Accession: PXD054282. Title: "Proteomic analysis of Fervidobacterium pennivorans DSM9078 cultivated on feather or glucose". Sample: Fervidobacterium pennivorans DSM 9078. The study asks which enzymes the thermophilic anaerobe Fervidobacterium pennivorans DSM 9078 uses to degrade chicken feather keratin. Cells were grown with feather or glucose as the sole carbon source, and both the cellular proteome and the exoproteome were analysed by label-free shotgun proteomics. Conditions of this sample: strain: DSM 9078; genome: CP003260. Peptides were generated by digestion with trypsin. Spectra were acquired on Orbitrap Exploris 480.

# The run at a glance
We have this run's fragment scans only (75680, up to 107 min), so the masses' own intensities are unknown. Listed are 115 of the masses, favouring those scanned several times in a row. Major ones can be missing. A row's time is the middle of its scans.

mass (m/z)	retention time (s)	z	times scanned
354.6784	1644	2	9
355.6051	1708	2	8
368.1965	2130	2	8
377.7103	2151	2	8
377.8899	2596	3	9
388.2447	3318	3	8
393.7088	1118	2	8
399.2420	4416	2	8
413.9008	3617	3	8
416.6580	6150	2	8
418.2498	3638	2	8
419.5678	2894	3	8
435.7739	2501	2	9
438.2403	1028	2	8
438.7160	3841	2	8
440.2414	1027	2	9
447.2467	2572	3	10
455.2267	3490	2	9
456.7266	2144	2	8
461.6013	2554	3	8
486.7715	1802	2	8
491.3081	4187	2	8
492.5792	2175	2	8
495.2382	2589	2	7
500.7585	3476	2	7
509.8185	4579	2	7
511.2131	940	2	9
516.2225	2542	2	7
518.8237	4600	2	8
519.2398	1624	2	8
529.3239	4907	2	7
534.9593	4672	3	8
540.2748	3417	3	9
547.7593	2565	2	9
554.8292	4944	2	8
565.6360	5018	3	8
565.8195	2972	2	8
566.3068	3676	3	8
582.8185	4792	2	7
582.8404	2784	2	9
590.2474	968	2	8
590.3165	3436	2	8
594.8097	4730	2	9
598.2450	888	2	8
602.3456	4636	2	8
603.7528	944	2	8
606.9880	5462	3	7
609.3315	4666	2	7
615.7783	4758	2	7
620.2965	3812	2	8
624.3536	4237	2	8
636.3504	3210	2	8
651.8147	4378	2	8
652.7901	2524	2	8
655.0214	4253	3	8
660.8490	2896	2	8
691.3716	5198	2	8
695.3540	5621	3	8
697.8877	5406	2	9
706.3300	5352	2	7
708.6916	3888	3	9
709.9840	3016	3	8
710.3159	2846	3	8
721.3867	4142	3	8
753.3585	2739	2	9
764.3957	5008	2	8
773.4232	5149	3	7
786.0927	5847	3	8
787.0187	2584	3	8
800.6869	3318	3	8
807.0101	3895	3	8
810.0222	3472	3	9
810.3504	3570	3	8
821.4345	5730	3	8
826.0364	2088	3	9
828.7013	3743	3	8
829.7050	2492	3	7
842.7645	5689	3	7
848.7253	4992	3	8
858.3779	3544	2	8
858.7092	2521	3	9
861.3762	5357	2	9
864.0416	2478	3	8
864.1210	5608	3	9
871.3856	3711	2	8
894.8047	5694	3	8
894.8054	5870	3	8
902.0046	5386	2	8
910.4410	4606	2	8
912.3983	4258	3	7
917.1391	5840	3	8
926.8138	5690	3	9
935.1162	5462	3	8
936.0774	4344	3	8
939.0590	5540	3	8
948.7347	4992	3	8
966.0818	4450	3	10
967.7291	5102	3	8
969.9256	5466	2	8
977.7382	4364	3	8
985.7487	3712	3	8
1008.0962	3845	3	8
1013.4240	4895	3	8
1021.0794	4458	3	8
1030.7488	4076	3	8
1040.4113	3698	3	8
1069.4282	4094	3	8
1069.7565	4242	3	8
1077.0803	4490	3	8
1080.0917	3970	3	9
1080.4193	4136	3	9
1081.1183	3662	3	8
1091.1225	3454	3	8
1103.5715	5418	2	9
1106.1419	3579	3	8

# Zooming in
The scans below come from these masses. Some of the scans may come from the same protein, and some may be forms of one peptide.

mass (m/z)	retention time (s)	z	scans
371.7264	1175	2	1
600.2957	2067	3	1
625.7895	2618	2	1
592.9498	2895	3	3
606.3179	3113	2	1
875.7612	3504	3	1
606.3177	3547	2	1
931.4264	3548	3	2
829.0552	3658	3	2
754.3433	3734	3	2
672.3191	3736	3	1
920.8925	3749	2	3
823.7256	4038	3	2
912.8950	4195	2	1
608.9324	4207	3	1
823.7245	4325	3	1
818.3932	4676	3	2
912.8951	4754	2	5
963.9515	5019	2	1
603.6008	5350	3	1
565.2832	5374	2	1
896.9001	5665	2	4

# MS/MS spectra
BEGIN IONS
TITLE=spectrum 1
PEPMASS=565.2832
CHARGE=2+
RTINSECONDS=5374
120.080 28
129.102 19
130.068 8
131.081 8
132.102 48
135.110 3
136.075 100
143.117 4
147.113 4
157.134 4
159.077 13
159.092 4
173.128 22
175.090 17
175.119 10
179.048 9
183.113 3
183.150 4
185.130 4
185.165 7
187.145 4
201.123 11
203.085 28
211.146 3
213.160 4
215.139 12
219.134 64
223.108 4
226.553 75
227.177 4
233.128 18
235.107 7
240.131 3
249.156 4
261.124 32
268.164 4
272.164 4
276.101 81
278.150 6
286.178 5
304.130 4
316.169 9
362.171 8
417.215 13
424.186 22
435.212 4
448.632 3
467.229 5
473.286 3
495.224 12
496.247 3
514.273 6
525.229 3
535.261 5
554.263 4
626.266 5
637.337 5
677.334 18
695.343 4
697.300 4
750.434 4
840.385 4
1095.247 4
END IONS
Putative IDs:
1. MAITPYYASL (confident, 99%)
Protein: L-lysine 2,3-aminomutase (Ferpe_0541, H9UAY6)
Labelled peaks:
- 132.102: y1
- 219.134: y2
- 203.085: b2
- 316.169: b3
- 417.215: b4
- 514.273: b5
- 677.334: b6
- 201.123: y2-H2O
- 272.164: y3-H2O
- 695.343: y6-H2O
- 175.090: a2
- 268.164: internal AIT-H2O
- 286.178: internal AIT
- 362.171: internal TPY
- 424.186: internal PYY
- 495.224: internal PYYA
- 136.075: imm(Y)

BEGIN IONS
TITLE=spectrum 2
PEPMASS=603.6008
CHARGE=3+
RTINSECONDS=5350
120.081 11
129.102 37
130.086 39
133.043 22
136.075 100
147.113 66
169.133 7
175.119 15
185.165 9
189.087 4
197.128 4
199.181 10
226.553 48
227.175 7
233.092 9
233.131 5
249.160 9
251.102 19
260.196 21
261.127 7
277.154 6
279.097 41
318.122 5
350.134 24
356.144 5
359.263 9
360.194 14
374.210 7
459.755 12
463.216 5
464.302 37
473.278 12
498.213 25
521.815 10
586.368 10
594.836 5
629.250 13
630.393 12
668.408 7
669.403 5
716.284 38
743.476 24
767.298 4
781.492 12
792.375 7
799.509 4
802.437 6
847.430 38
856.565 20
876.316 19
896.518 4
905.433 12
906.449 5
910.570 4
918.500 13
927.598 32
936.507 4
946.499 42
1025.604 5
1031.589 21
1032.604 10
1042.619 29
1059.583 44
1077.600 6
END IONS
Putative IDs:
1. VLM(ox)LITDMC(cam)SMYC(cam)R (confident, 99%)
Protein: L-lysine 2,3-aminomutase (Ferpe_0541, H9UAY6)
Labelled peaks:
- 175.119: y1
- 498.213: y3
- 629.250: y4
- 716.284: y5
- 876.316: y6
- 360.194: b3
- 473.278: b4
- 586.368: b5
- 802.437: b7
- 318.122: y2-NH3
- 350.134: y5-NH3^2
- 669.403: b6-H2O
- 185.165: a2
- 374.210: internal LM(ox)L
- 133.043: imm(C(cam))
- 136.075: imm(Y)

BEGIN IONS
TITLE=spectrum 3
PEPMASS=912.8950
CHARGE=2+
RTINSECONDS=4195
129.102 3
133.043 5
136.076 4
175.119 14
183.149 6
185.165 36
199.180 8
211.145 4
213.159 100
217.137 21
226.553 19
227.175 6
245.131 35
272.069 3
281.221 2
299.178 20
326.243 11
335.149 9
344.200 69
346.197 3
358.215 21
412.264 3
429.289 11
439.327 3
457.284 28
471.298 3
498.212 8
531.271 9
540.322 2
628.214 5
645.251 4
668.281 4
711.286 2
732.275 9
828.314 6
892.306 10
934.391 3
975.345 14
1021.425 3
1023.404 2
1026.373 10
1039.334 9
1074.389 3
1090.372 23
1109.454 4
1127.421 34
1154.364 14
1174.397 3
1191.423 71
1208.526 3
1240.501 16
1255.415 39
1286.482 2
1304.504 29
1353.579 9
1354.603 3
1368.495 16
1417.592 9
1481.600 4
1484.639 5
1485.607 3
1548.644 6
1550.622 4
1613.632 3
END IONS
Against scan 2, this peptide measures about 15.99 Da heavier. Recurring here: that scan's y1 and y3. Moved by the same mass: that scan's y4 to 645.251, y5 to 732.275, y6 to 892.306.
Putative IDs:
1. VLMLITDM(ox)C(cam)SM(ox)YC(cam)R (confident, 99%)
Protein: L-lysine 2,3-aminomutase (Ferpe_0541, H9UAY6)
Labelled peaks:
- 175.119: y1
- 335.149: y2
- 498.212: y3
- 645.251: y4
- 732.275: y5
- 892.306: y6
- 1039.334: y7
- 1154.364: y8
- 1255.415: y9
- 628.214: y9^2
- 1368.495: y10
- 1481.600: y11
- 213.159: b2
- 344.200: b3
- 457.284: b4
- 668.281: y5-CH4SO
- 828.314: y6-CH4SO
- 975.345: y7-CH4SO
- 1090.372: y8-CH4SO
- 1191.423: y9-CH4SO
- 1304.504: y10-CH4SO
- 1417.592: y11-CH4SO
- 185.165: a2
- 429.289: a4
- 199.180: internal LI-CO
- 217.137: internal LM-CO
- 227.175: internal LI
- 245.131: internal LM
- 358.215: internal LML
- 471.298: internal LMLI
- 133.043: imm(C(cam))
- 136.076: imm(Y)

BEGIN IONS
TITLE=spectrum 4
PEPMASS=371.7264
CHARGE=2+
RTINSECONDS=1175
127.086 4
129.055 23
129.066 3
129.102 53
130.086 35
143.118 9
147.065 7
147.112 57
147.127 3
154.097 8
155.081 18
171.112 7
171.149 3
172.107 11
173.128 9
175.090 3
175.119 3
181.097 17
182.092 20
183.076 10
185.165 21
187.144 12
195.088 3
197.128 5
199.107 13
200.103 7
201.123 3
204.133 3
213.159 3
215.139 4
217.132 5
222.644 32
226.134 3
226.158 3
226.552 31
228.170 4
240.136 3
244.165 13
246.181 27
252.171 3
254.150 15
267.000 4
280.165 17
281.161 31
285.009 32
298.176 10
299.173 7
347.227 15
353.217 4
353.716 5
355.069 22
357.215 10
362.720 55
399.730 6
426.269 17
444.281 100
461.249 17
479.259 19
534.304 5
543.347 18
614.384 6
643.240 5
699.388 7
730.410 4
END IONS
Putative IDs:
1. QAVPTVK (confident, 99%)
Protein: L-lysine 2,3-aminomutase (Ferpe_0541, H9UAY6)
Labelled peaks:
- 147.112: y1
- 246.181: y2
- 347.227: y3
- 444.281: y4
- 222.644: y4^2
- 543.347: y5
- 614.384: y6
- 200.103: b2
- 299.173: b3
- 129.102: y1-H2O
- 130.086: y1-NH3
- 228.170: y2-H2O
- 426.269: y4-H2O
- 182.092: b2-H2O
- 183.076: b2-NH3
- 281.161: b3-H2O
- 479.259: b5-H2O
- 172.107: a2
- 362.720: p-H2O^2
- 143.118: internal AV-CO
- 171.112: internal AV
- 173.128: internal TV-CO
- 181.097: internal PT-H2O
- 197.128: internal VP
- 199.107: internal PT
- 201.123: internal TV
- 280.165: internal VPT-H2O
- 298.176: internal VPT

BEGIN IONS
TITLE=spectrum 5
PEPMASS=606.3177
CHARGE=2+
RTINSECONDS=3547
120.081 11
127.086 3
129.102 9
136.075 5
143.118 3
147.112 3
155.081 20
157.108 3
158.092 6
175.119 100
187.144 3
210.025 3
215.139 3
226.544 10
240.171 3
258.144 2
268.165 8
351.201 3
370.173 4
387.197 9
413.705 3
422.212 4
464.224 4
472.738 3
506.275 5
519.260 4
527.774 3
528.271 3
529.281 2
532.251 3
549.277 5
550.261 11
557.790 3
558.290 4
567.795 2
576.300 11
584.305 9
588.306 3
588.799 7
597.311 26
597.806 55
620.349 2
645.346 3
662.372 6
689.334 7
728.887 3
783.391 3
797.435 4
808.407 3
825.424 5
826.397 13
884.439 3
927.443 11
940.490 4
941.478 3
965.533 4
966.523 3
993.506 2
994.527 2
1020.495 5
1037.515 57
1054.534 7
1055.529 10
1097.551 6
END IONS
Putative IDs:
1. PGLTHRYPDR (confident, 99%)
Protein: L-lysine 2,3-aminomutase (Ferpe_0541, H9UAY6)
Labelled peaks:
- 175.119: y1
- 387.197: y3
- 550.261: y4
- 422.212: y6^2
- 472.738: y7^2
- 529.281: y8^2
- 557.790: y9^2
- 155.081: b2
- 268.165: b3
- 506.275: b5
- 662.372: b6
- 1037.515: b9
- 519.260: b9^2
- 157.108: y1-H2O
- 158.092: y1-NH3
- 370.173: y3-NH3
- 532.251: y4-H2O
- 689.334: y5-NH3
- 826.397: y6-NH3
- 413.705: y6-NH3^2
- 927.443: y7-NH3
- 464.224: y7-NH3^2
- 1097.551: y9-NH3
- 549.277: y9-NH3^2
- 351.201: b4-H2O
- 645.346: b6-NH3
- 808.407: b7-NH3
- 1020.495: b9-NH3
- 127.086: a2
- 240.171: a3
- 597.311: p-H2O^2
- 597.806: p-NH3^2
- 187.144: internal LT-CO
- 215.139: internal LT
- 136.075: imm(Y)
- 558.290: y9^2 iso1

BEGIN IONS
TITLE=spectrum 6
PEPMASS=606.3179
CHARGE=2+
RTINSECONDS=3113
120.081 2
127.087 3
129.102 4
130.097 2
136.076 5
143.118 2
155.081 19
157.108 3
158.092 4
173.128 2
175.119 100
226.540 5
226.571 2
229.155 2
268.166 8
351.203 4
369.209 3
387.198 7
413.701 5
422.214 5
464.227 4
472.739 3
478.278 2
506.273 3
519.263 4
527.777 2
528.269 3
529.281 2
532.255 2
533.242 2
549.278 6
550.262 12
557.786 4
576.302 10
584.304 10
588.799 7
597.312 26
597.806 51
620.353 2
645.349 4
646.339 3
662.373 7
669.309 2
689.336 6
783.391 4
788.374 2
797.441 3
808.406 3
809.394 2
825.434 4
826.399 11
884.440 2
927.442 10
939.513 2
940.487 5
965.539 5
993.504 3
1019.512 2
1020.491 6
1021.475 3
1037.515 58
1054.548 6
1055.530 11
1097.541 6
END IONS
Same precursor as scan 5, but 7 min earlier. The peaks in common include scan 5's b9^2, y1, y3, y4, y6^2, y7^2, y8^2 and y9^2.
Putative IDs:
1. PGLTHRYPDR (confident, 99%)
Protein: L-lysine 2,3-aminomutase (Ferpe_0541, H9UAY6)
Labelled peaks:
- 175.119: y1
- 387.198: y3
- 550.262: y4
- 422.214: y6^2
- 472.739: y7^2
- 529.281: y8^2
- 557.786: y9^2
- 155.081: b2
- 268.166: b3
- 369.209: b4
- 506.273: b5
- 662.373: b6
- 825.434: b7
- 1037.515: b9
- 519.263: b9^2
- 157.108: y1-H2O
- 158.092: y1-NH3
- 532.255: y4-H2O
- 689.336: y5-NH3
- 826.399: y6-NH3
- 413.701: y6-NH3^2
- 927.442: y7-NH3
- 464.227: y7-NH3^2
- 1097.541: y9-NH3
- 549.278: y9-NH3^2
- 351.203: b4-H2O
- 645.349: b6-NH3
- 808.406: b7-NH3
- 1019.512: b9-H2O
- 1020.491: b9-NH3
- 127.087: a2
- 478.278: a5
- 797.441: a7
- 597.312: p-H2O^2
- 597.806: p-NH3^2
- 136.076: imm(Y)

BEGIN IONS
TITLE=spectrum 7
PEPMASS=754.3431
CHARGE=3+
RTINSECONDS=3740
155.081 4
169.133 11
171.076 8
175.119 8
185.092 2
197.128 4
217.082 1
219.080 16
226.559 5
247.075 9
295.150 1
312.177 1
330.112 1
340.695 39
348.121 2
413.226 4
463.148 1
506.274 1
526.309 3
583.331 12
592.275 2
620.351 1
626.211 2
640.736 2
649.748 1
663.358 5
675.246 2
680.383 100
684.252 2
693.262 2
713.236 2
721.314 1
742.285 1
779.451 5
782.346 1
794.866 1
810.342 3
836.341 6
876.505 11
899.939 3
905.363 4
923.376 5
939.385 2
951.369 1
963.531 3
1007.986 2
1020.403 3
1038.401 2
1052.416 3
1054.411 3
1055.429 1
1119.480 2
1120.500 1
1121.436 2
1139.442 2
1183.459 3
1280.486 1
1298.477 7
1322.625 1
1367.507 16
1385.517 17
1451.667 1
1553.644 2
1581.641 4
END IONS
Putative IDs:
1. DMTDPLHEDEDSPVPGLTHR (confident, 99%)
Protein: L-lysine 2,3-aminomutase (Ferpe_0541, H9UAY6)
Labelled peaks:
- 175.119: y1
- 312.177: y2
- 413.226: y3
- 526.309: y4
- 583.331: y5
- 680.383: y6
- 340.695: y6^2
- 779.451: y7
- 876.505: y8
- 963.531: y9
- 1322.625: y12
- 1451.667: y13
- 794.866: y14^2
- 899.939: y16^2
- 1007.986: y18^2
- 247.075: b2
- 348.121: b3
- 463.148: b4
- 810.342: b7
- 939.385: b8
- 1054.411: b9
- 1183.459: b10
- 1298.477: b11
- 649.748: b11^2
- 1385.517: b12
- 693.262: b12^2
- 1581.641: b14
- 295.150: y2-NH3
- 663.358: y6-NH3
- 330.112: b3-H2O
- 1280.486: b11-H2O
- 640.736: b11-H2O^2
- 1367.507: b12-H2O
- 684.252: b12-H2O^2
- 219.080: a2
- 782.346: a7
- 1553.644: a14
- 155.081: internal PG
- 169.133: internal PV-CO
- 185.092: internal SP
- 197.128: internal PV
- 217.082: internal TD
- 506.274: internal PGLTH
- 592.275: internal PLHED
- 721.314: internal PLHEDE

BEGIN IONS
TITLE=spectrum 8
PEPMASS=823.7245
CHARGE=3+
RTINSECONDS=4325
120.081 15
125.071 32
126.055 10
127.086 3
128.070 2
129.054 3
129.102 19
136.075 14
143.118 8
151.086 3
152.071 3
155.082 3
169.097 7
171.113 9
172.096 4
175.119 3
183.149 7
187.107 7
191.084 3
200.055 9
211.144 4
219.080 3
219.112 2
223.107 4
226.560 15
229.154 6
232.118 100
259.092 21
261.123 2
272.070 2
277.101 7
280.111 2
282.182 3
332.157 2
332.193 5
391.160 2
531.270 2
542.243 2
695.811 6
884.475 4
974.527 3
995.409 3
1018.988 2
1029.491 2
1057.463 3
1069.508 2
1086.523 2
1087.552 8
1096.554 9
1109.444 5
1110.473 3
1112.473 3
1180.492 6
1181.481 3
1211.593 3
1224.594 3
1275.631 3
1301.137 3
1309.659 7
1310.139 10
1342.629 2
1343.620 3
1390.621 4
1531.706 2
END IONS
Putative IDs:
1. M(ox)AITPYYASLMDPDNPKC(cam)PIR (fairly confident, 90%)
Protein: L-lysine 2,3-aminomutase (Ferpe_0541, H9UAY6)
Labelled peaks:
- 175.119: y1
- 884.475: y7
- 1096.554: y9
- 1211.593: y10
- 1342.629: y11
- 1018.988: y17^2
- 1069.508: y18^2
- 219.080: b2
- 332.157: b3
- 155.082: b2-CH4SO
- 191.084: a2
- 136.075: imm(Y)

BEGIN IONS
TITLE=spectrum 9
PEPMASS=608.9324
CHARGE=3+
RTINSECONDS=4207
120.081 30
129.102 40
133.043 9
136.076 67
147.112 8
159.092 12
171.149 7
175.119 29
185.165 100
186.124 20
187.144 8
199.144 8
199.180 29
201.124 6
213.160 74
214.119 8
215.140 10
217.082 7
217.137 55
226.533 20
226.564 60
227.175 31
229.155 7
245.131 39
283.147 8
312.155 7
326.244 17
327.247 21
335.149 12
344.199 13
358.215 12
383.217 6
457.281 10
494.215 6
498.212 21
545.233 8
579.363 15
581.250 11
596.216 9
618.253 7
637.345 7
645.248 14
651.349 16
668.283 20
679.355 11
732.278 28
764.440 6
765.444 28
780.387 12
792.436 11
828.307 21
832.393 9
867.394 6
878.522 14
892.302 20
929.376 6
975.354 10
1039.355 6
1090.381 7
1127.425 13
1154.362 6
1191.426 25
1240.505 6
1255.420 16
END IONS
The same neutral mass as scan 3, at another charge and at about the same time. Recurring here: that scan's y2, y3, y4, y5, y6, y7, y8 and y9.
Putative IDs:
1. VLMLITDM(ox)C(cam)SM(ox)YC(cam)R (confident, 99%)
Protein: L-lysine 2,3-aminomutase (Ferpe_0541, H9UAY6)
Labelled peaks:
- 175.119: y1
- 335.149: y2
- 498.212: y3
- 645.248: y4
- 732.278: y5
- 892.302: y6
- 1039.355: y7
- 1154.362: y8
- 1255.420: y9
- 213.160: b2
- 344.199: b3
- 457.281: b4
- 581.250: y4-CH4SO
- 668.283: y5-CH4SO
- 828.307: y6-CH4SO
- 1191.426: y9-CH4SO
- 185.165: a2
- 358.215: internal LML
- 133.043: imm(C(cam))
- 136.076: imm(Y)

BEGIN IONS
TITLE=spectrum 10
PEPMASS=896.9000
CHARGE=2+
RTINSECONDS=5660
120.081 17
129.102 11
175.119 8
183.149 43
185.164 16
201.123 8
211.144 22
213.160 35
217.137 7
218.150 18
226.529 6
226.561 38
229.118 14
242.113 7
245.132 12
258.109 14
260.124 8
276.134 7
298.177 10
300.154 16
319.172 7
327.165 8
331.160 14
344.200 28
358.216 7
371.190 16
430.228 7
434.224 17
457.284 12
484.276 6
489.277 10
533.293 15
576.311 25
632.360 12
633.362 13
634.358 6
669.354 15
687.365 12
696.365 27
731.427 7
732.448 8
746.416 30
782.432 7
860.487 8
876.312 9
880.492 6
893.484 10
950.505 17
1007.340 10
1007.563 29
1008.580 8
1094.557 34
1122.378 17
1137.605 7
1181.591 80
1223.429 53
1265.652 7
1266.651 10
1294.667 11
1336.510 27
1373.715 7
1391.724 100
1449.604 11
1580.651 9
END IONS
Compared with scan 2, this peptide measures about 16.00 Da lighter. Recurring here: scan 2's y1 and y6. Shifted by that mass: that scan's b3 to 344.200, b4 to 457.284.
Putative IDs:
1. VLMLITDMC(cam)SMYC(cam)R (confident, 99%)
Protein: L-lysine 2,3-aminomutase (Ferpe_0541, H9UAY6)
Labelled peaks:
- 175.119: y1
- 876.312: y6
- 1007.340: y7
- 1122.378: y8
- 1223.429: y9
- 1336.510: y10
- 1449.604: y11
- 1580.651: y12
- 213.160: b2
- 344.200: b3
- 457.284: b4
- 185.164: a2
- 358.216: internal LML

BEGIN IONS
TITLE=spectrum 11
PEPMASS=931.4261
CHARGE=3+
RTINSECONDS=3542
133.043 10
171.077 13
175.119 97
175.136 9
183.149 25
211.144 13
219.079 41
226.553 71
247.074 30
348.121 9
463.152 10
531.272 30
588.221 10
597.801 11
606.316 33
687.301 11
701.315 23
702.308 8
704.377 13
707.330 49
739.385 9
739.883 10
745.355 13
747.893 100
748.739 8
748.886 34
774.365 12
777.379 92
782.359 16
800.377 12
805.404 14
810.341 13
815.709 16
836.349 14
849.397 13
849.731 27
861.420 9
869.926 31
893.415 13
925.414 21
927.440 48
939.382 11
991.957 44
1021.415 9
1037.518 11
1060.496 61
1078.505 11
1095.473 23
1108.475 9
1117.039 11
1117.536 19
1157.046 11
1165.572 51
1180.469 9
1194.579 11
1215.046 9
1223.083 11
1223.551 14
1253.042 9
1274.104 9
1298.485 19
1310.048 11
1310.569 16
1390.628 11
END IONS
Against scan 7, this peptide measures about 531.25 Da heavier. The peaks in common include scan 7's b2, b3, b4, b7, b8, b11 and y1. Moved by the same mass, divided by the ion's charge: that scan's y6^2 to 606.316 (y10^2 here), y14^2 to 1060.496 (y18^2 here), y16^2 to 1165.572 (y20^2 here).
Putative IDs:
1. DMTDPLHEDEDSPVPGLTHRYPDR (confident, 99%)
Protein: L-lysine 2,3-aminomutase (Ferpe_0541, H9UAY6)
Labelled peaks:
- 175.119: y1
- 606.316: y10^2
- 704.377: y12^2
- 747.893: y13^2
- 805.404: y14^2
- 869.926: y15^2
- 927.440: y16^2
- 991.957: y17^2
- 1060.496: y18^2
- 1117.039: y19^2
- 1165.572: y20^2
- 1223.083: y21^2
- 849.397: y22^3
- 247.074: b2
- 348.121: b3
- 463.152: b4
- 810.341: b7
- 939.382: b8
- 1298.485: b11
- 597.801: y10-NH3^2
- 739.385: y13-NH3^2
- 861.420: y15-NH3^2
- 1157.046: y20-NH3^2
- 219.079: a2
- 925.414: p-H2O^3
- 183.149: internal PL-CO
- 211.144: internal PL
- 739.883: y13-NH3^2 iso1
- 849.731: y22^3 iso1
- 1117.536: y19^2 iso1

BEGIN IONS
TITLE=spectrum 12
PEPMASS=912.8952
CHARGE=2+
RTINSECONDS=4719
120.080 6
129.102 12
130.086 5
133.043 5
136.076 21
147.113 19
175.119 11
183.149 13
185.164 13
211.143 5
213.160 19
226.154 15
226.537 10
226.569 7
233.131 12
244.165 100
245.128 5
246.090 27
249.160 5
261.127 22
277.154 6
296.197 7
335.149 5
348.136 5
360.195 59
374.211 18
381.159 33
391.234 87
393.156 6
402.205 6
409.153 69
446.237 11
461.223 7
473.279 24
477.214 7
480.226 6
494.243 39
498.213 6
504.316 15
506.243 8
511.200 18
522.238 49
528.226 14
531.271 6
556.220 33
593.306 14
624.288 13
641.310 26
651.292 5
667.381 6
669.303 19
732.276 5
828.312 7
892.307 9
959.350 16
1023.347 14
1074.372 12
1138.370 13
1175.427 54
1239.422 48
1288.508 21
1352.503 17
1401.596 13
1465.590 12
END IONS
The same precursor as scan 3, but 9 min later. A modification may sit on another residue here, which would move the fragments between the two sites. The peaks in common include that scan's b2, y1, y2, y3, y5 and y6.
Putative IDs:
1. VLM(ox)LITDMC(cam)SM(ox)YC(cam)R (confident, 99%)
Protein: L-lysine 2,3-aminomutase (Ferpe_0541, H9UAY6)
Labelled peaks:
- 175.119: y1
- 335.149: y2
- 498.213: y3
- 732.276: y5
- 892.307: y6
- 1023.347: y7
- 1138.370: y8
- 1239.422: y9
- 1352.503: y10
- 1465.590: y11
- 213.160: b2
- 360.195: b3
- 473.279: b4
- 828.312: y6-CH4SO
- 959.350: y7-CH4SO
- 1074.372: y8-CH4SO
- 1175.427: y9-CH4SO
- 1288.508: y10-CH4SO
- 1401.596: y11-CH4SO
- 296.197: b3-CH4SO
- 185.164: a2
- 374.211: internal LM(ox)L
- 133.043: imm(C(cam))
- 136.076: imm(Y)

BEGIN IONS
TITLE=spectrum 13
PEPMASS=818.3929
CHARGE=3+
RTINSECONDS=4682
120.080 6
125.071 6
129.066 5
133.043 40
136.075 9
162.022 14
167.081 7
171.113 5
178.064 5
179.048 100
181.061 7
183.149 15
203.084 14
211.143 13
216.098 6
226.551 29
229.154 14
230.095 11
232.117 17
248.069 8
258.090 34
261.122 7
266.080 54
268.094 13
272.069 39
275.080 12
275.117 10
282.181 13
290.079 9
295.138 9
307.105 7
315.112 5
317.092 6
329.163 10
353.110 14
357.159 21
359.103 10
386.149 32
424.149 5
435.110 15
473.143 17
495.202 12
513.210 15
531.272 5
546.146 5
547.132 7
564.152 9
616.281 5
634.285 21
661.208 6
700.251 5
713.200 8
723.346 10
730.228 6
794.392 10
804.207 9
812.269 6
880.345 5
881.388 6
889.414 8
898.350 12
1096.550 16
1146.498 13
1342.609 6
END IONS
Relative to scan 8, the neutral mass is about 15.99 Da lighter. The peaks in common include that scan's y9 and y11. Shifted by that mass: that scan's b2 to 203.084.
Putative IDs:
1. MAITPYYASLMDPDNPKC(cam)PIR (tentative, 60%)
Protein: L-lysine 2,3-aminomutase (Ferpe_0541, H9UAY6), if the peptide is right
Labelled peaks:
- 1096.550: y9
- 1342.609: y11
- 203.084: b2
- 133.043: imm(C(cam))
- 136.075: imm(Y)

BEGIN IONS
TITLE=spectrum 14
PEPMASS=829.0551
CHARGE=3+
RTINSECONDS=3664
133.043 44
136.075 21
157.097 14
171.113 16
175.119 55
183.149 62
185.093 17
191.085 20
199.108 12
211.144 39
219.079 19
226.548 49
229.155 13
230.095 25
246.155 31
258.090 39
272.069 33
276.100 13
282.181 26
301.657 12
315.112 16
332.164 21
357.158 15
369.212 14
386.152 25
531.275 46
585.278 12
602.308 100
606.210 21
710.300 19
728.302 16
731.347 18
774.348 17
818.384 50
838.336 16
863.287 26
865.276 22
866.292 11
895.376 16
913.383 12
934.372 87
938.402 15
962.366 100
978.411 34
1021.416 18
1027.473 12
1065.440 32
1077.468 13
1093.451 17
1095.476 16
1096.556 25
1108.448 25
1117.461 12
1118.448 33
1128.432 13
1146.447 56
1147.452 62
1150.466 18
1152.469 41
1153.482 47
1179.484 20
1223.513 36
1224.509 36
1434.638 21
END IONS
Against scan 8, this peptide measures about 15.99 Da heavier. The peaks in common include that scan's b2, b3, y1 and y9.
Putative IDs:
1. M(ox)AITPYYASLM(ox)DPDNPKC(cam)PIR (tentative, 60%)
Protein: L-lysine 2,3-aminomutase (Ferpe_0541, H9UAY6), if the peptide is right
Labelled peaks:
- 175.119: y1
- 1096.556: y9
- 219.079: b2
- 332.164: b3
- 369.212: b4-CH4SO
- 191.085: a2
- 133.043: imm(C(cam))
- 136.075: imm(Y)

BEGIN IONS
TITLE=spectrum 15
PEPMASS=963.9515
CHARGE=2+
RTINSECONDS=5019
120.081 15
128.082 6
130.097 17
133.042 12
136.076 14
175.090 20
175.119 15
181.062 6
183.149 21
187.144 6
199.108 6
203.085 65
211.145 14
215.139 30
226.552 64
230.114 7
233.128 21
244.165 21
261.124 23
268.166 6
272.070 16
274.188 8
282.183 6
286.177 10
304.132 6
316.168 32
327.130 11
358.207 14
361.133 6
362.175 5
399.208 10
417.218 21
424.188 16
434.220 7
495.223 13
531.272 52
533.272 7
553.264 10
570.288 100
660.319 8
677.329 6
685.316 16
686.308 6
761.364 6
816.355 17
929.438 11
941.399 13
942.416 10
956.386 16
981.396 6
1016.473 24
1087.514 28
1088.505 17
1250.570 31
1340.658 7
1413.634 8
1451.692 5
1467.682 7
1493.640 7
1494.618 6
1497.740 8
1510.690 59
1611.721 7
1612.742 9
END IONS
Compared with scan 1, the neutral mass is about 797.34 Da heavier. The peaks in common include scan 1's b2, b3, b4 and b6. Moved by the same mass: that scan's y1 to 929.438 (y8 here), y2 to 1016.473 (y9 here).
Putative IDs:
1. MAITPYYASLMDPDNPK (confident, 99%)
Protein: L-lysine 2,3-aminomutase (Ferpe_0541, H9UAY6)
Labelled peaks:
- 244.165: y2
- 358.207: y3
- 570.288: y5
- 685.316: y6
- 816.355: y7
- 929.438: y8
- 1016.473: y9
- 1087.514: y10
- 1250.570: y11
- 1413.634: y12
- 1510.690: y13
- 1611.721: y14
- 203.085: b2
- 316.168: b3
- 417.218: b4
- 677.329: b6
- 553.264: y5-NH3
- 399.208: b4-H2O
- 175.090: a2
- 187.144: internal IT-CO
- 199.108: internal TP
- 215.139: internal IT
- 233.128: internal PY-CO
- 261.124: internal PY
- 268.166: internal AIT-H2O
- 286.177: internal AIT
- 327.130: internal PDN
- 424.188: internal PYY
- 495.223: internal PYYA
- 136.076: imm(Y)

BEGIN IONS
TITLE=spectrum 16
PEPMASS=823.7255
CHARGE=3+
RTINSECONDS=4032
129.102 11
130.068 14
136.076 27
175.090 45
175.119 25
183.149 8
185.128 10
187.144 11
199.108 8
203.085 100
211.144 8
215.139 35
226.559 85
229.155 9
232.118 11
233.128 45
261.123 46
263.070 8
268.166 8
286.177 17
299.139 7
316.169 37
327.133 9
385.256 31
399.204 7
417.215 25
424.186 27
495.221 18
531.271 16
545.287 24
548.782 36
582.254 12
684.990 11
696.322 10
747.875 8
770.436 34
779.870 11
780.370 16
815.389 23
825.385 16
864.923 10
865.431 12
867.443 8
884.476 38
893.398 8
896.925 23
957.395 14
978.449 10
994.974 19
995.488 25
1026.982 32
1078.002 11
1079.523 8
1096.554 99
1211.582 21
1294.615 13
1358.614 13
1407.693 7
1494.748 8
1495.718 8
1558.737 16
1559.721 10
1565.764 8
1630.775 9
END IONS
The same precursor as scan 8, but 5 min earlier. A modification may sit on another residue here, which would move the fragments between the two sites. Shared peaks include that scan's y1, y7, y9 and y10.
Putative IDs:
1. MAITPYYASLM(ox)DPDNPKC(cam)PIR (confident, 99%)
Protein: L-lysine 2,3-aminomutase (Ferpe_0541, H9UAY6)
Labelled peaks:
- 175.119: y1
- 385.256: y3
- 545.287: y4
- 770.436: y6
- 884.476: y7
- 1096.554: y9
- 548.782: y9^2
- 1211.582: y10
- 1358.614: y11
- 1558.737: y13
- 779.870: y13^2
- 815.389: y14^2
- 896.925: y15^2
- 978.449: y16^2
- 1026.982: y17^2
- 203.085: b2
- 316.169: b3
- 417.215: b4
- 867.443: y7-NH3
- 1079.523: y9-NH3
- 1294.615: y11-CH4SO
- 747.875: y13-CH4SO^2
- 1565.764: y14-CH4SO
- 864.923: y15-CH4SO^2
- 994.974: y17-CH4SO^2
- 399.204: b4-H2O
- 175.090: a2
- 183.149: internal PI-CO
- 185.128: internal AI
- 187.144: internal IT-CO
- 199.108: internal TP
- 211.144: internal PI
- 215.139: internal IT
- 233.128: internal PY-CO
- 261.123: internal PY
- 263.070: internal M(ox)D
- 268.166: internal AIT-H2O
- 286.177: internal AIT
- 299.139: internal YY-CO
- 327.133: internal YY
- 424.186: internal PYY
- 495.221: internal PYYA
- 582.254: internal PYYAS
- 136.076: imm(Y)
- 780.370: y13^2 iso1
- 865.431: y15-CH4SO^2 iso1

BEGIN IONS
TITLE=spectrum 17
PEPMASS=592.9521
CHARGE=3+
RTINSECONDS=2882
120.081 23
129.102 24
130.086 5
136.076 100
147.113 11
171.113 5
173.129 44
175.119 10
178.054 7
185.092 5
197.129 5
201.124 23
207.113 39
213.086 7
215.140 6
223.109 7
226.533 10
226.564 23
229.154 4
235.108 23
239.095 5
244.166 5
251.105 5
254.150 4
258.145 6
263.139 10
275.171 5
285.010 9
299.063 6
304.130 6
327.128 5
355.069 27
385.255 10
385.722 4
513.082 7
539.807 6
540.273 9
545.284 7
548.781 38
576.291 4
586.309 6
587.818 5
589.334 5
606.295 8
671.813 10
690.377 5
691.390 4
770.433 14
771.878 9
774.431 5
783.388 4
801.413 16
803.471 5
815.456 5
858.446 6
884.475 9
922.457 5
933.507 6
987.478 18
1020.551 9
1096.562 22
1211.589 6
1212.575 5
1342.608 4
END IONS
Relative to scan 8, the neutral mass is about 692.32 Da lighter. Recurring here: scan 8's y1, y7, y9, y10 and y11.
Putative IDs:
1. YASLMDPDNPKC(cam)PIR (confident, 99%)
Protein: L-lysine 2,3-aminomutase (Ferpe_0541, H9UAY6)
Labelled peaks:
- 175.119: y1
- 385.255: y3
- 545.284: y4
- 770.433: y6
- 385.722: y6^2
- 884.475: y7
- 1096.562: y9
- 548.781: y9^2
- 1211.589: y10
- 606.295: y10^2
- 1342.608: y11
- 671.813: y11^2
- 771.878: y13^2
- 235.108: b2
- 540.273: y9-NH3^2
- 304.130: b3-H2O
- 207.113: a2
- 173.129: internal SL-CO
- 185.092: internal DP-CO
- 201.124: internal SL
- 213.086: internal DP
- 327.128: internal PDN
- 136.076: imm(Y)

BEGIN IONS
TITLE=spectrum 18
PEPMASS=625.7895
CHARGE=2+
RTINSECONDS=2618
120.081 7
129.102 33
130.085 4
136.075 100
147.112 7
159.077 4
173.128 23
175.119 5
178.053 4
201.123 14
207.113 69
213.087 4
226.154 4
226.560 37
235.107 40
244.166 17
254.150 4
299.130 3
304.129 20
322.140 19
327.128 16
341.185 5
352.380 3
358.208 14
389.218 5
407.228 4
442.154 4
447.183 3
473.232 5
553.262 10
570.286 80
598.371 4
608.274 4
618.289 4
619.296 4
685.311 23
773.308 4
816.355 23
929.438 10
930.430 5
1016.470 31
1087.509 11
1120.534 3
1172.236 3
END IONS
Against scan 17, the neutral mass is about 526.27 Da lighter. Recurring here: scan 17's b2. Moved by the same mass: that scan's y6 to 244.166 (y2 here), y7 to 358.208 (y3 here), y9 to 570.286 (y5 here), y10 to 685.311 (y6 here), y11 to 816.355 (y7 here).
Putative IDs:
1. YASLMDPDNPK (confident, 99%)
Protein: L-lysine 2,3-aminomutase (Ferpe_0541, H9UAY6)
Labelled peaks:
- 147.112: y1
- 244.166: y2
- 358.208: y3
- 473.232: y4
- 570.286: y5
- 685.311: y6
- 816.355: y7
- 929.438: y8
- 1016.470: y9
- 1087.509: y10
- 235.107: b2
- 322.140: b3
- 129.102: y1-H2O
- 130.085: y1-NH3
- 226.154: y2-H2O
- 341.185: y3-NH3
- 553.262: y5-NH3
- 304.129: b3-H2O
- 207.113: a2
- 159.077: internal AS
- 173.128: internal SL-CO
- 201.123: internal SL
- 213.087: internal DP
- 327.128: internal PDN
- 442.154: internal DPDN
- 136.075: imm(Y)

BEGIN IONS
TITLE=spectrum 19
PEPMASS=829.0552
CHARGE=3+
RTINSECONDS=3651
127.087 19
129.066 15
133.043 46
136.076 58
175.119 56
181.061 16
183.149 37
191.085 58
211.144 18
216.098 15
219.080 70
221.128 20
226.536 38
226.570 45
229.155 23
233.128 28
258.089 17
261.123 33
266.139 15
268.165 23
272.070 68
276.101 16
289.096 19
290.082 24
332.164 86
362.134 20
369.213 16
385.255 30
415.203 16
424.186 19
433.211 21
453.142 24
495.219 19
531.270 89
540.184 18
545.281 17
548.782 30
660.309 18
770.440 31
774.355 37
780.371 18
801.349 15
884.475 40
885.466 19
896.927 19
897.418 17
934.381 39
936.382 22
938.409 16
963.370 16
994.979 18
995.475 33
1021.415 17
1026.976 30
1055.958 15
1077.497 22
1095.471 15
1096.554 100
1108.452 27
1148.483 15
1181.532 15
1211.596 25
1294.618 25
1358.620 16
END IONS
Relative to scan 16, this peptide measures about 15.99 Da heavier. Shared peaks include that scan's y6, y7, y9, y9^2, y10, y11, y15^2 and y17^2. Shifted by that mass: scan 16's b2 to 219.080, b3 to 332.164, b4 to 433.211.
Putative IDs:
1. M(ox)AITPYYASLM(ox)DPDNPKC(cam)PIR (confident, 99%)
Protein: L-lysine 2,3-aminomutase (Ferpe_0541, H9UAY6)
Labelled peaks:
- 175.119: y1
- 385.255: y3
- 545.281: y4
- 770.440: y6
- 884.475: y7
- 1096.554: y9
- 548.782: y9^2
- 1211.596: y10
- 1358.620: y11
- 896.927: y15^2
- 1026.976: y17^2
- 1077.497: y18^2
- 219.080: b2
- 332.164: b3
- 433.211: b4
- 1294.618: y11-CH4SO
- 994.979: y17-CH4SO^2
- 268.165: b3-CH4SO
- 369.213: b4-CH4SO
- 415.203: b4-H2O
- 191.085: a2
- 424.186: internal PYY
- 133.043: imm(C(cam))
- 136.076: imm(Y)
- 995.475: y17-CH4SO^2 iso1

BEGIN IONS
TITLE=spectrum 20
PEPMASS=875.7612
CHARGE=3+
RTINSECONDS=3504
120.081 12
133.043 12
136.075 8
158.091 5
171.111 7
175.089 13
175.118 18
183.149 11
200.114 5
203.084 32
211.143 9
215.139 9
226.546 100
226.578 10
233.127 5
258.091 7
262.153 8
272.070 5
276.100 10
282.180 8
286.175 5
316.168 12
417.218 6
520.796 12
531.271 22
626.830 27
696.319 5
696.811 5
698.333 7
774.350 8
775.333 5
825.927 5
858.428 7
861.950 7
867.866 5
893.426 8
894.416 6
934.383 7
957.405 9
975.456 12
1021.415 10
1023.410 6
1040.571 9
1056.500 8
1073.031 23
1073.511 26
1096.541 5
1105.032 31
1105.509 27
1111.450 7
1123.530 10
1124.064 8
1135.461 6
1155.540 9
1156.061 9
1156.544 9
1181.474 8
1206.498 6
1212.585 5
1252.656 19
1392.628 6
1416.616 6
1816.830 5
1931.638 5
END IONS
Against scan 16, the neutral mass is about 156.11 Da heavier. Recurring here: scan 16's b2, b3, b4 and y1. Moved by the same mass, divided by the ion's charge: that scan's y7 to 1040.571 (y8 here), y9 to 1252.656 (y10 here), y9^2 to 626.830 (y10^2 here), y14^2 to 893.426 (y15^2 here), y16^2 to 1056.500 (y17^2 here).
Putative IDs:
1. MAITPYYASLM(ox)DPDNPKC(cam)PIRR (fairly confident, 90%)
Protein: L-lysine 2,3-aminomutase (Ferpe_0541, H9UAY6)
Labelled peaks:
- 175.118: y1
- 1040.571: y8
- 520.796: y8^2
- 1252.656: y10
- 626.830: y10^2
- 893.426: y15^2
- 1056.500: y17^2
- 1105.032: y18^2
- 1155.540: y19^2
- 203.084: b2
- 316.168: b3
- 417.218: b4
- 158.091: y1-NH3
- 1073.031: y18-CH4SO^2
- 175.089: a2
- 286.175: internal AIT
- 133.043: imm(C(cam))
- 136.075: imm(Y)

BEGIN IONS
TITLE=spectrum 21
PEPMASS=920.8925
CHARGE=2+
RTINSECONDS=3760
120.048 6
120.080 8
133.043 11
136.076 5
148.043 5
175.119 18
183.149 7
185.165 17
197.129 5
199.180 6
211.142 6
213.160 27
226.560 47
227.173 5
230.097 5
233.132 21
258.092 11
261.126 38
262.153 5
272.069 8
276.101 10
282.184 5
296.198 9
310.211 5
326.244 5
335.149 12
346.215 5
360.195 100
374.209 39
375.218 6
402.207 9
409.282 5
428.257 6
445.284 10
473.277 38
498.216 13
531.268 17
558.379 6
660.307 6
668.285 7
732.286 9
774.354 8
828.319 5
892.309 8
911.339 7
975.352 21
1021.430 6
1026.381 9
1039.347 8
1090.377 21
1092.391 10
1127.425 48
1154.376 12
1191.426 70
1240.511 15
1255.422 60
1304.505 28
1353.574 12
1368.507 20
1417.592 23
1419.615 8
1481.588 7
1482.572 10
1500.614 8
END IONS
Compared with scan 12, this peptide measures about 15.99 Da heavier. The peaks in common include that scan's b2, b3, b4, y1, y2 and y3. Moved by the same mass: scan 12's y7 to 1039.347, y8 to 1154.376, y9 to 1255.422, y10 to 1368.507, y11 to 1481.588.
Putative IDs:
1. VLM(ox)LITDM(diox)C(cam)SMYC(cam)R (leaning, 70%)
2. VLM(ox)LITDMC(cam)SM(diox)YC(cam)R (doubtful, 20%)
Protein: L-lysine 2,3-aminomutase (Ferpe_0541, H9UAY6)
Labelled peaks (top candidate):
- 175.119: y1
- 335.149: y2
- 498.216: y3
- 1039.347: y7
- 1154.376: y8
- 1255.422: y9
- 1368.507: y10
- 1481.588: y11
- 213.160: b2
- 360.195: b3
- 473.277: b4
- 296.198: b3-CH4SO
- 409.282: b4-CH4SO
- 185.165: a2
- 445.284: a4
- 374.209: internal LM(ox)L
- 133.043: imm(C(cam))
- 136.076: imm(Y)

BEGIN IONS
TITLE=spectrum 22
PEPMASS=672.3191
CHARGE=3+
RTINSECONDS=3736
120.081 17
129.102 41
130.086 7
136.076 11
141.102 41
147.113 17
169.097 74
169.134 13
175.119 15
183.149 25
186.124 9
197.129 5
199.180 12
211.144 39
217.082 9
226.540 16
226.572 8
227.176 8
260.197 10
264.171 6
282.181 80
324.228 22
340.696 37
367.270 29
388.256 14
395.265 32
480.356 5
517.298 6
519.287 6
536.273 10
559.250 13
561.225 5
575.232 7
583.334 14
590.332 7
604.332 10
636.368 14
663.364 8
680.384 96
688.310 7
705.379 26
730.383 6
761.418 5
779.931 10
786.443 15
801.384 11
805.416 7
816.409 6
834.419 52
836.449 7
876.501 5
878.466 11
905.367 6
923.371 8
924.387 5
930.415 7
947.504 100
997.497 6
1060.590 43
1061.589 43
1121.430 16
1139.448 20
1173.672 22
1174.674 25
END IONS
Compared with scan 7, this peptide measures about 246.07 Da lighter. The peaks in common include scan 7's y1, y5, y6, y6^2 and y8. Shifted by that mass: scan 7's b4 to 217.082 (b2 here), b12 to 1139.448 (b10 here).
Putative IDs:
1. TDPLHEDEDSPVPGLTHR (leaning, 80%)
Protein: L-lysine 2,3-aminomutase (Ferpe_0541, H9UAY6), if the peptide is right
Labelled peaks:
- 175.119: y1
- 583.334: y5
- 680.384: y6
- 340.696: y6^2
- 876.501: y8
- 217.082: b2
- 1139.448: b10
- 663.364: y6-NH3
- 1121.430: b10-H2O
- 561.225: b10-H2O^2

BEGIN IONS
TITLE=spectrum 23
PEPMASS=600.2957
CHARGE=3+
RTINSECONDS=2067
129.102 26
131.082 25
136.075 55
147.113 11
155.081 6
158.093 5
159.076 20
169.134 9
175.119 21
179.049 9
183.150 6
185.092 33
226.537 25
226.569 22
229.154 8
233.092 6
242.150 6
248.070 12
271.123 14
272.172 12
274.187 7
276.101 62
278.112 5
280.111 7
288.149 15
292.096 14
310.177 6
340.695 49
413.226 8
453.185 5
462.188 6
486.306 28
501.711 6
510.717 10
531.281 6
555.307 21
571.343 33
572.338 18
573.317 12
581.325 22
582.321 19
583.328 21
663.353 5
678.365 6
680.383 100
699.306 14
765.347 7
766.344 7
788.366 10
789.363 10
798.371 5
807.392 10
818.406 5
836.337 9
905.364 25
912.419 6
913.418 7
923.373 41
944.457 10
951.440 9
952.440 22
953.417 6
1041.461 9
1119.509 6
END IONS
Against scan 7, this peptide measures about 462.14 Da lighter. Recurring here: that scan's y1, y3, y5, y6 and y6^2. Moved by the same mass, divided by the ion's charge: that scan's b11 to 836.337 (b7 here), b12 to 923.373 (b8 here), b12^2 to 462.188 (b8^2 here), b14 to 1119.509 (b10 here).
Putative IDs:
1. PLHEDEDSPVPGLTHR (fairly confident, 90%)
Protein: L-lysine 2,3-aminomutase (Ferpe_0541, H9UAY6)
Labelled peaks:
- 175.119: y1
- 413.226: y3
- 583.328: y5
- 680.383: y6
- 340.695: y6^2
- 836.337: b7
- 923.373: b8
- 462.188: b8^2
- 510.717: b9^2
- 1119.509: b10
- 158.093: y1-NH3
- 663.353: y6-NH3
- 531.281: y10-NH3^2
- 905.364: b8-H2O
- 453.185: b8-H2O^2
- 501.711: b9-H2O^2
- 183.150: a2

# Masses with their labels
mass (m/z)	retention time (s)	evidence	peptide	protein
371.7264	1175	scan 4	QAVPTVK	L-lysine 2,3-aminomutase (H9UAY6)
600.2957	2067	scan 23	PLHEDEDSPVPGLTHR	L-lysine 2,3-aminomutase (H9UAY6)
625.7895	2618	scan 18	YASLMDPDNPK	L-lysine 2,3-aminomutase (H9UAY6)
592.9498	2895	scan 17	YASLMDPDNPKC(cam)PIR	L-lysine 2,3-aminomutase (H9UAY6)
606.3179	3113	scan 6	PGLTHRYPDR	L-lysine 2,3-aminomutase (H9UAY6)
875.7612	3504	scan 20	MAITPYYASLM(ox)DPDNPKC(cam)PIRR	L-lysine 2,3-aminomutase (H9UAY6)
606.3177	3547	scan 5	PGLTHRYPDR	L-lysine 2,3-aminomutase (H9UAY6)
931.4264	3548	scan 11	DMTDPLHEDEDSPVPGLTHRYPDR	L-lysine 2,3-aminomutase (H9UAY6)
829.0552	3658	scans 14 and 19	M(ox)AITPYYASLM(ox)DPDNPKC(cam)PIR	L-lysine 2,3-aminomutase (H9UAY6)
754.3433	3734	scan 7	DMTDPLHEDEDSPVPGLTHR	L-lysine 2,3-aminomutase (H9UAY6)
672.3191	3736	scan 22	TDPLHEDEDSPVPGLTHR (uncertain)	L-lysine 2,3-aminomutase (H9UAY6), if the peptide is right
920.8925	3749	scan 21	VLM(ox)LITDM(diox)C(cam)SMYC(cam)R (site uncertain)	L-lysine 2,3-aminomutase (H9UAY6)
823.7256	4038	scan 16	MAITPYYASLM(ox)DPDNPKC(cam)PIR	L-lysine 2,3-aminomutase (H9UAY6)
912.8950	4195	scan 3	VLMLITDM(ox)C(cam)SM(ox)YC(cam)R	L-lysine 2,3-aminomutase (H9UAY6)
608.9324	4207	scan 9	VLMLITDM(ox)C(cam)SM(ox)YC(cam)R	L-lysine 2,3-aminomutase (H9UAY6)
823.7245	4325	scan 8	M(ox)AITPYYASLMDPDNPKC(cam)PIR	L-lysine 2,3-aminomutase (H9UAY6)
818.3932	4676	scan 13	MAITPYYASLMDPDNPKC(cam)PIR (uncertain)	L-lysine 2,3-aminomutase (H9UAY6), if the peptide is right
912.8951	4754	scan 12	VLM(ox)LITDMC(cam)SM(ox)YC(cam)R	L-lysine 2,3-aminomutase (H9UAY6)
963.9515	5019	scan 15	MAITPYYASLMDPDNPK	L-lysine 2,3-aminomutase (H9UAY6)
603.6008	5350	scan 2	VLM(ox)LITDMC(cam)SMYC(cam)R	L-lysine 2,3-aminomutase (H9UAY6)
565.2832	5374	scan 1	MAITPYYASL	L-lysine 2,3-aminomutase (H9UAY6)
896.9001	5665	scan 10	VLMLITDMC(cam)SMYC(cam)R	L-lysine 2,3-aminomutase (H9UAY6)

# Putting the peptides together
- Scans 1, 2, 3, 4, 5, 6, 7, 8, 9, 10, 11, 12, 15, 16, 17, 18, 19, 20, 21 and 23: 12 peptides of L-lysine 2,3-aminomutase (Ferpe_0541, H9UAY6). These scans cover residues 59-87 and 95-132 of its 427 residues. Scans 13, 14 and 22 may belong here too.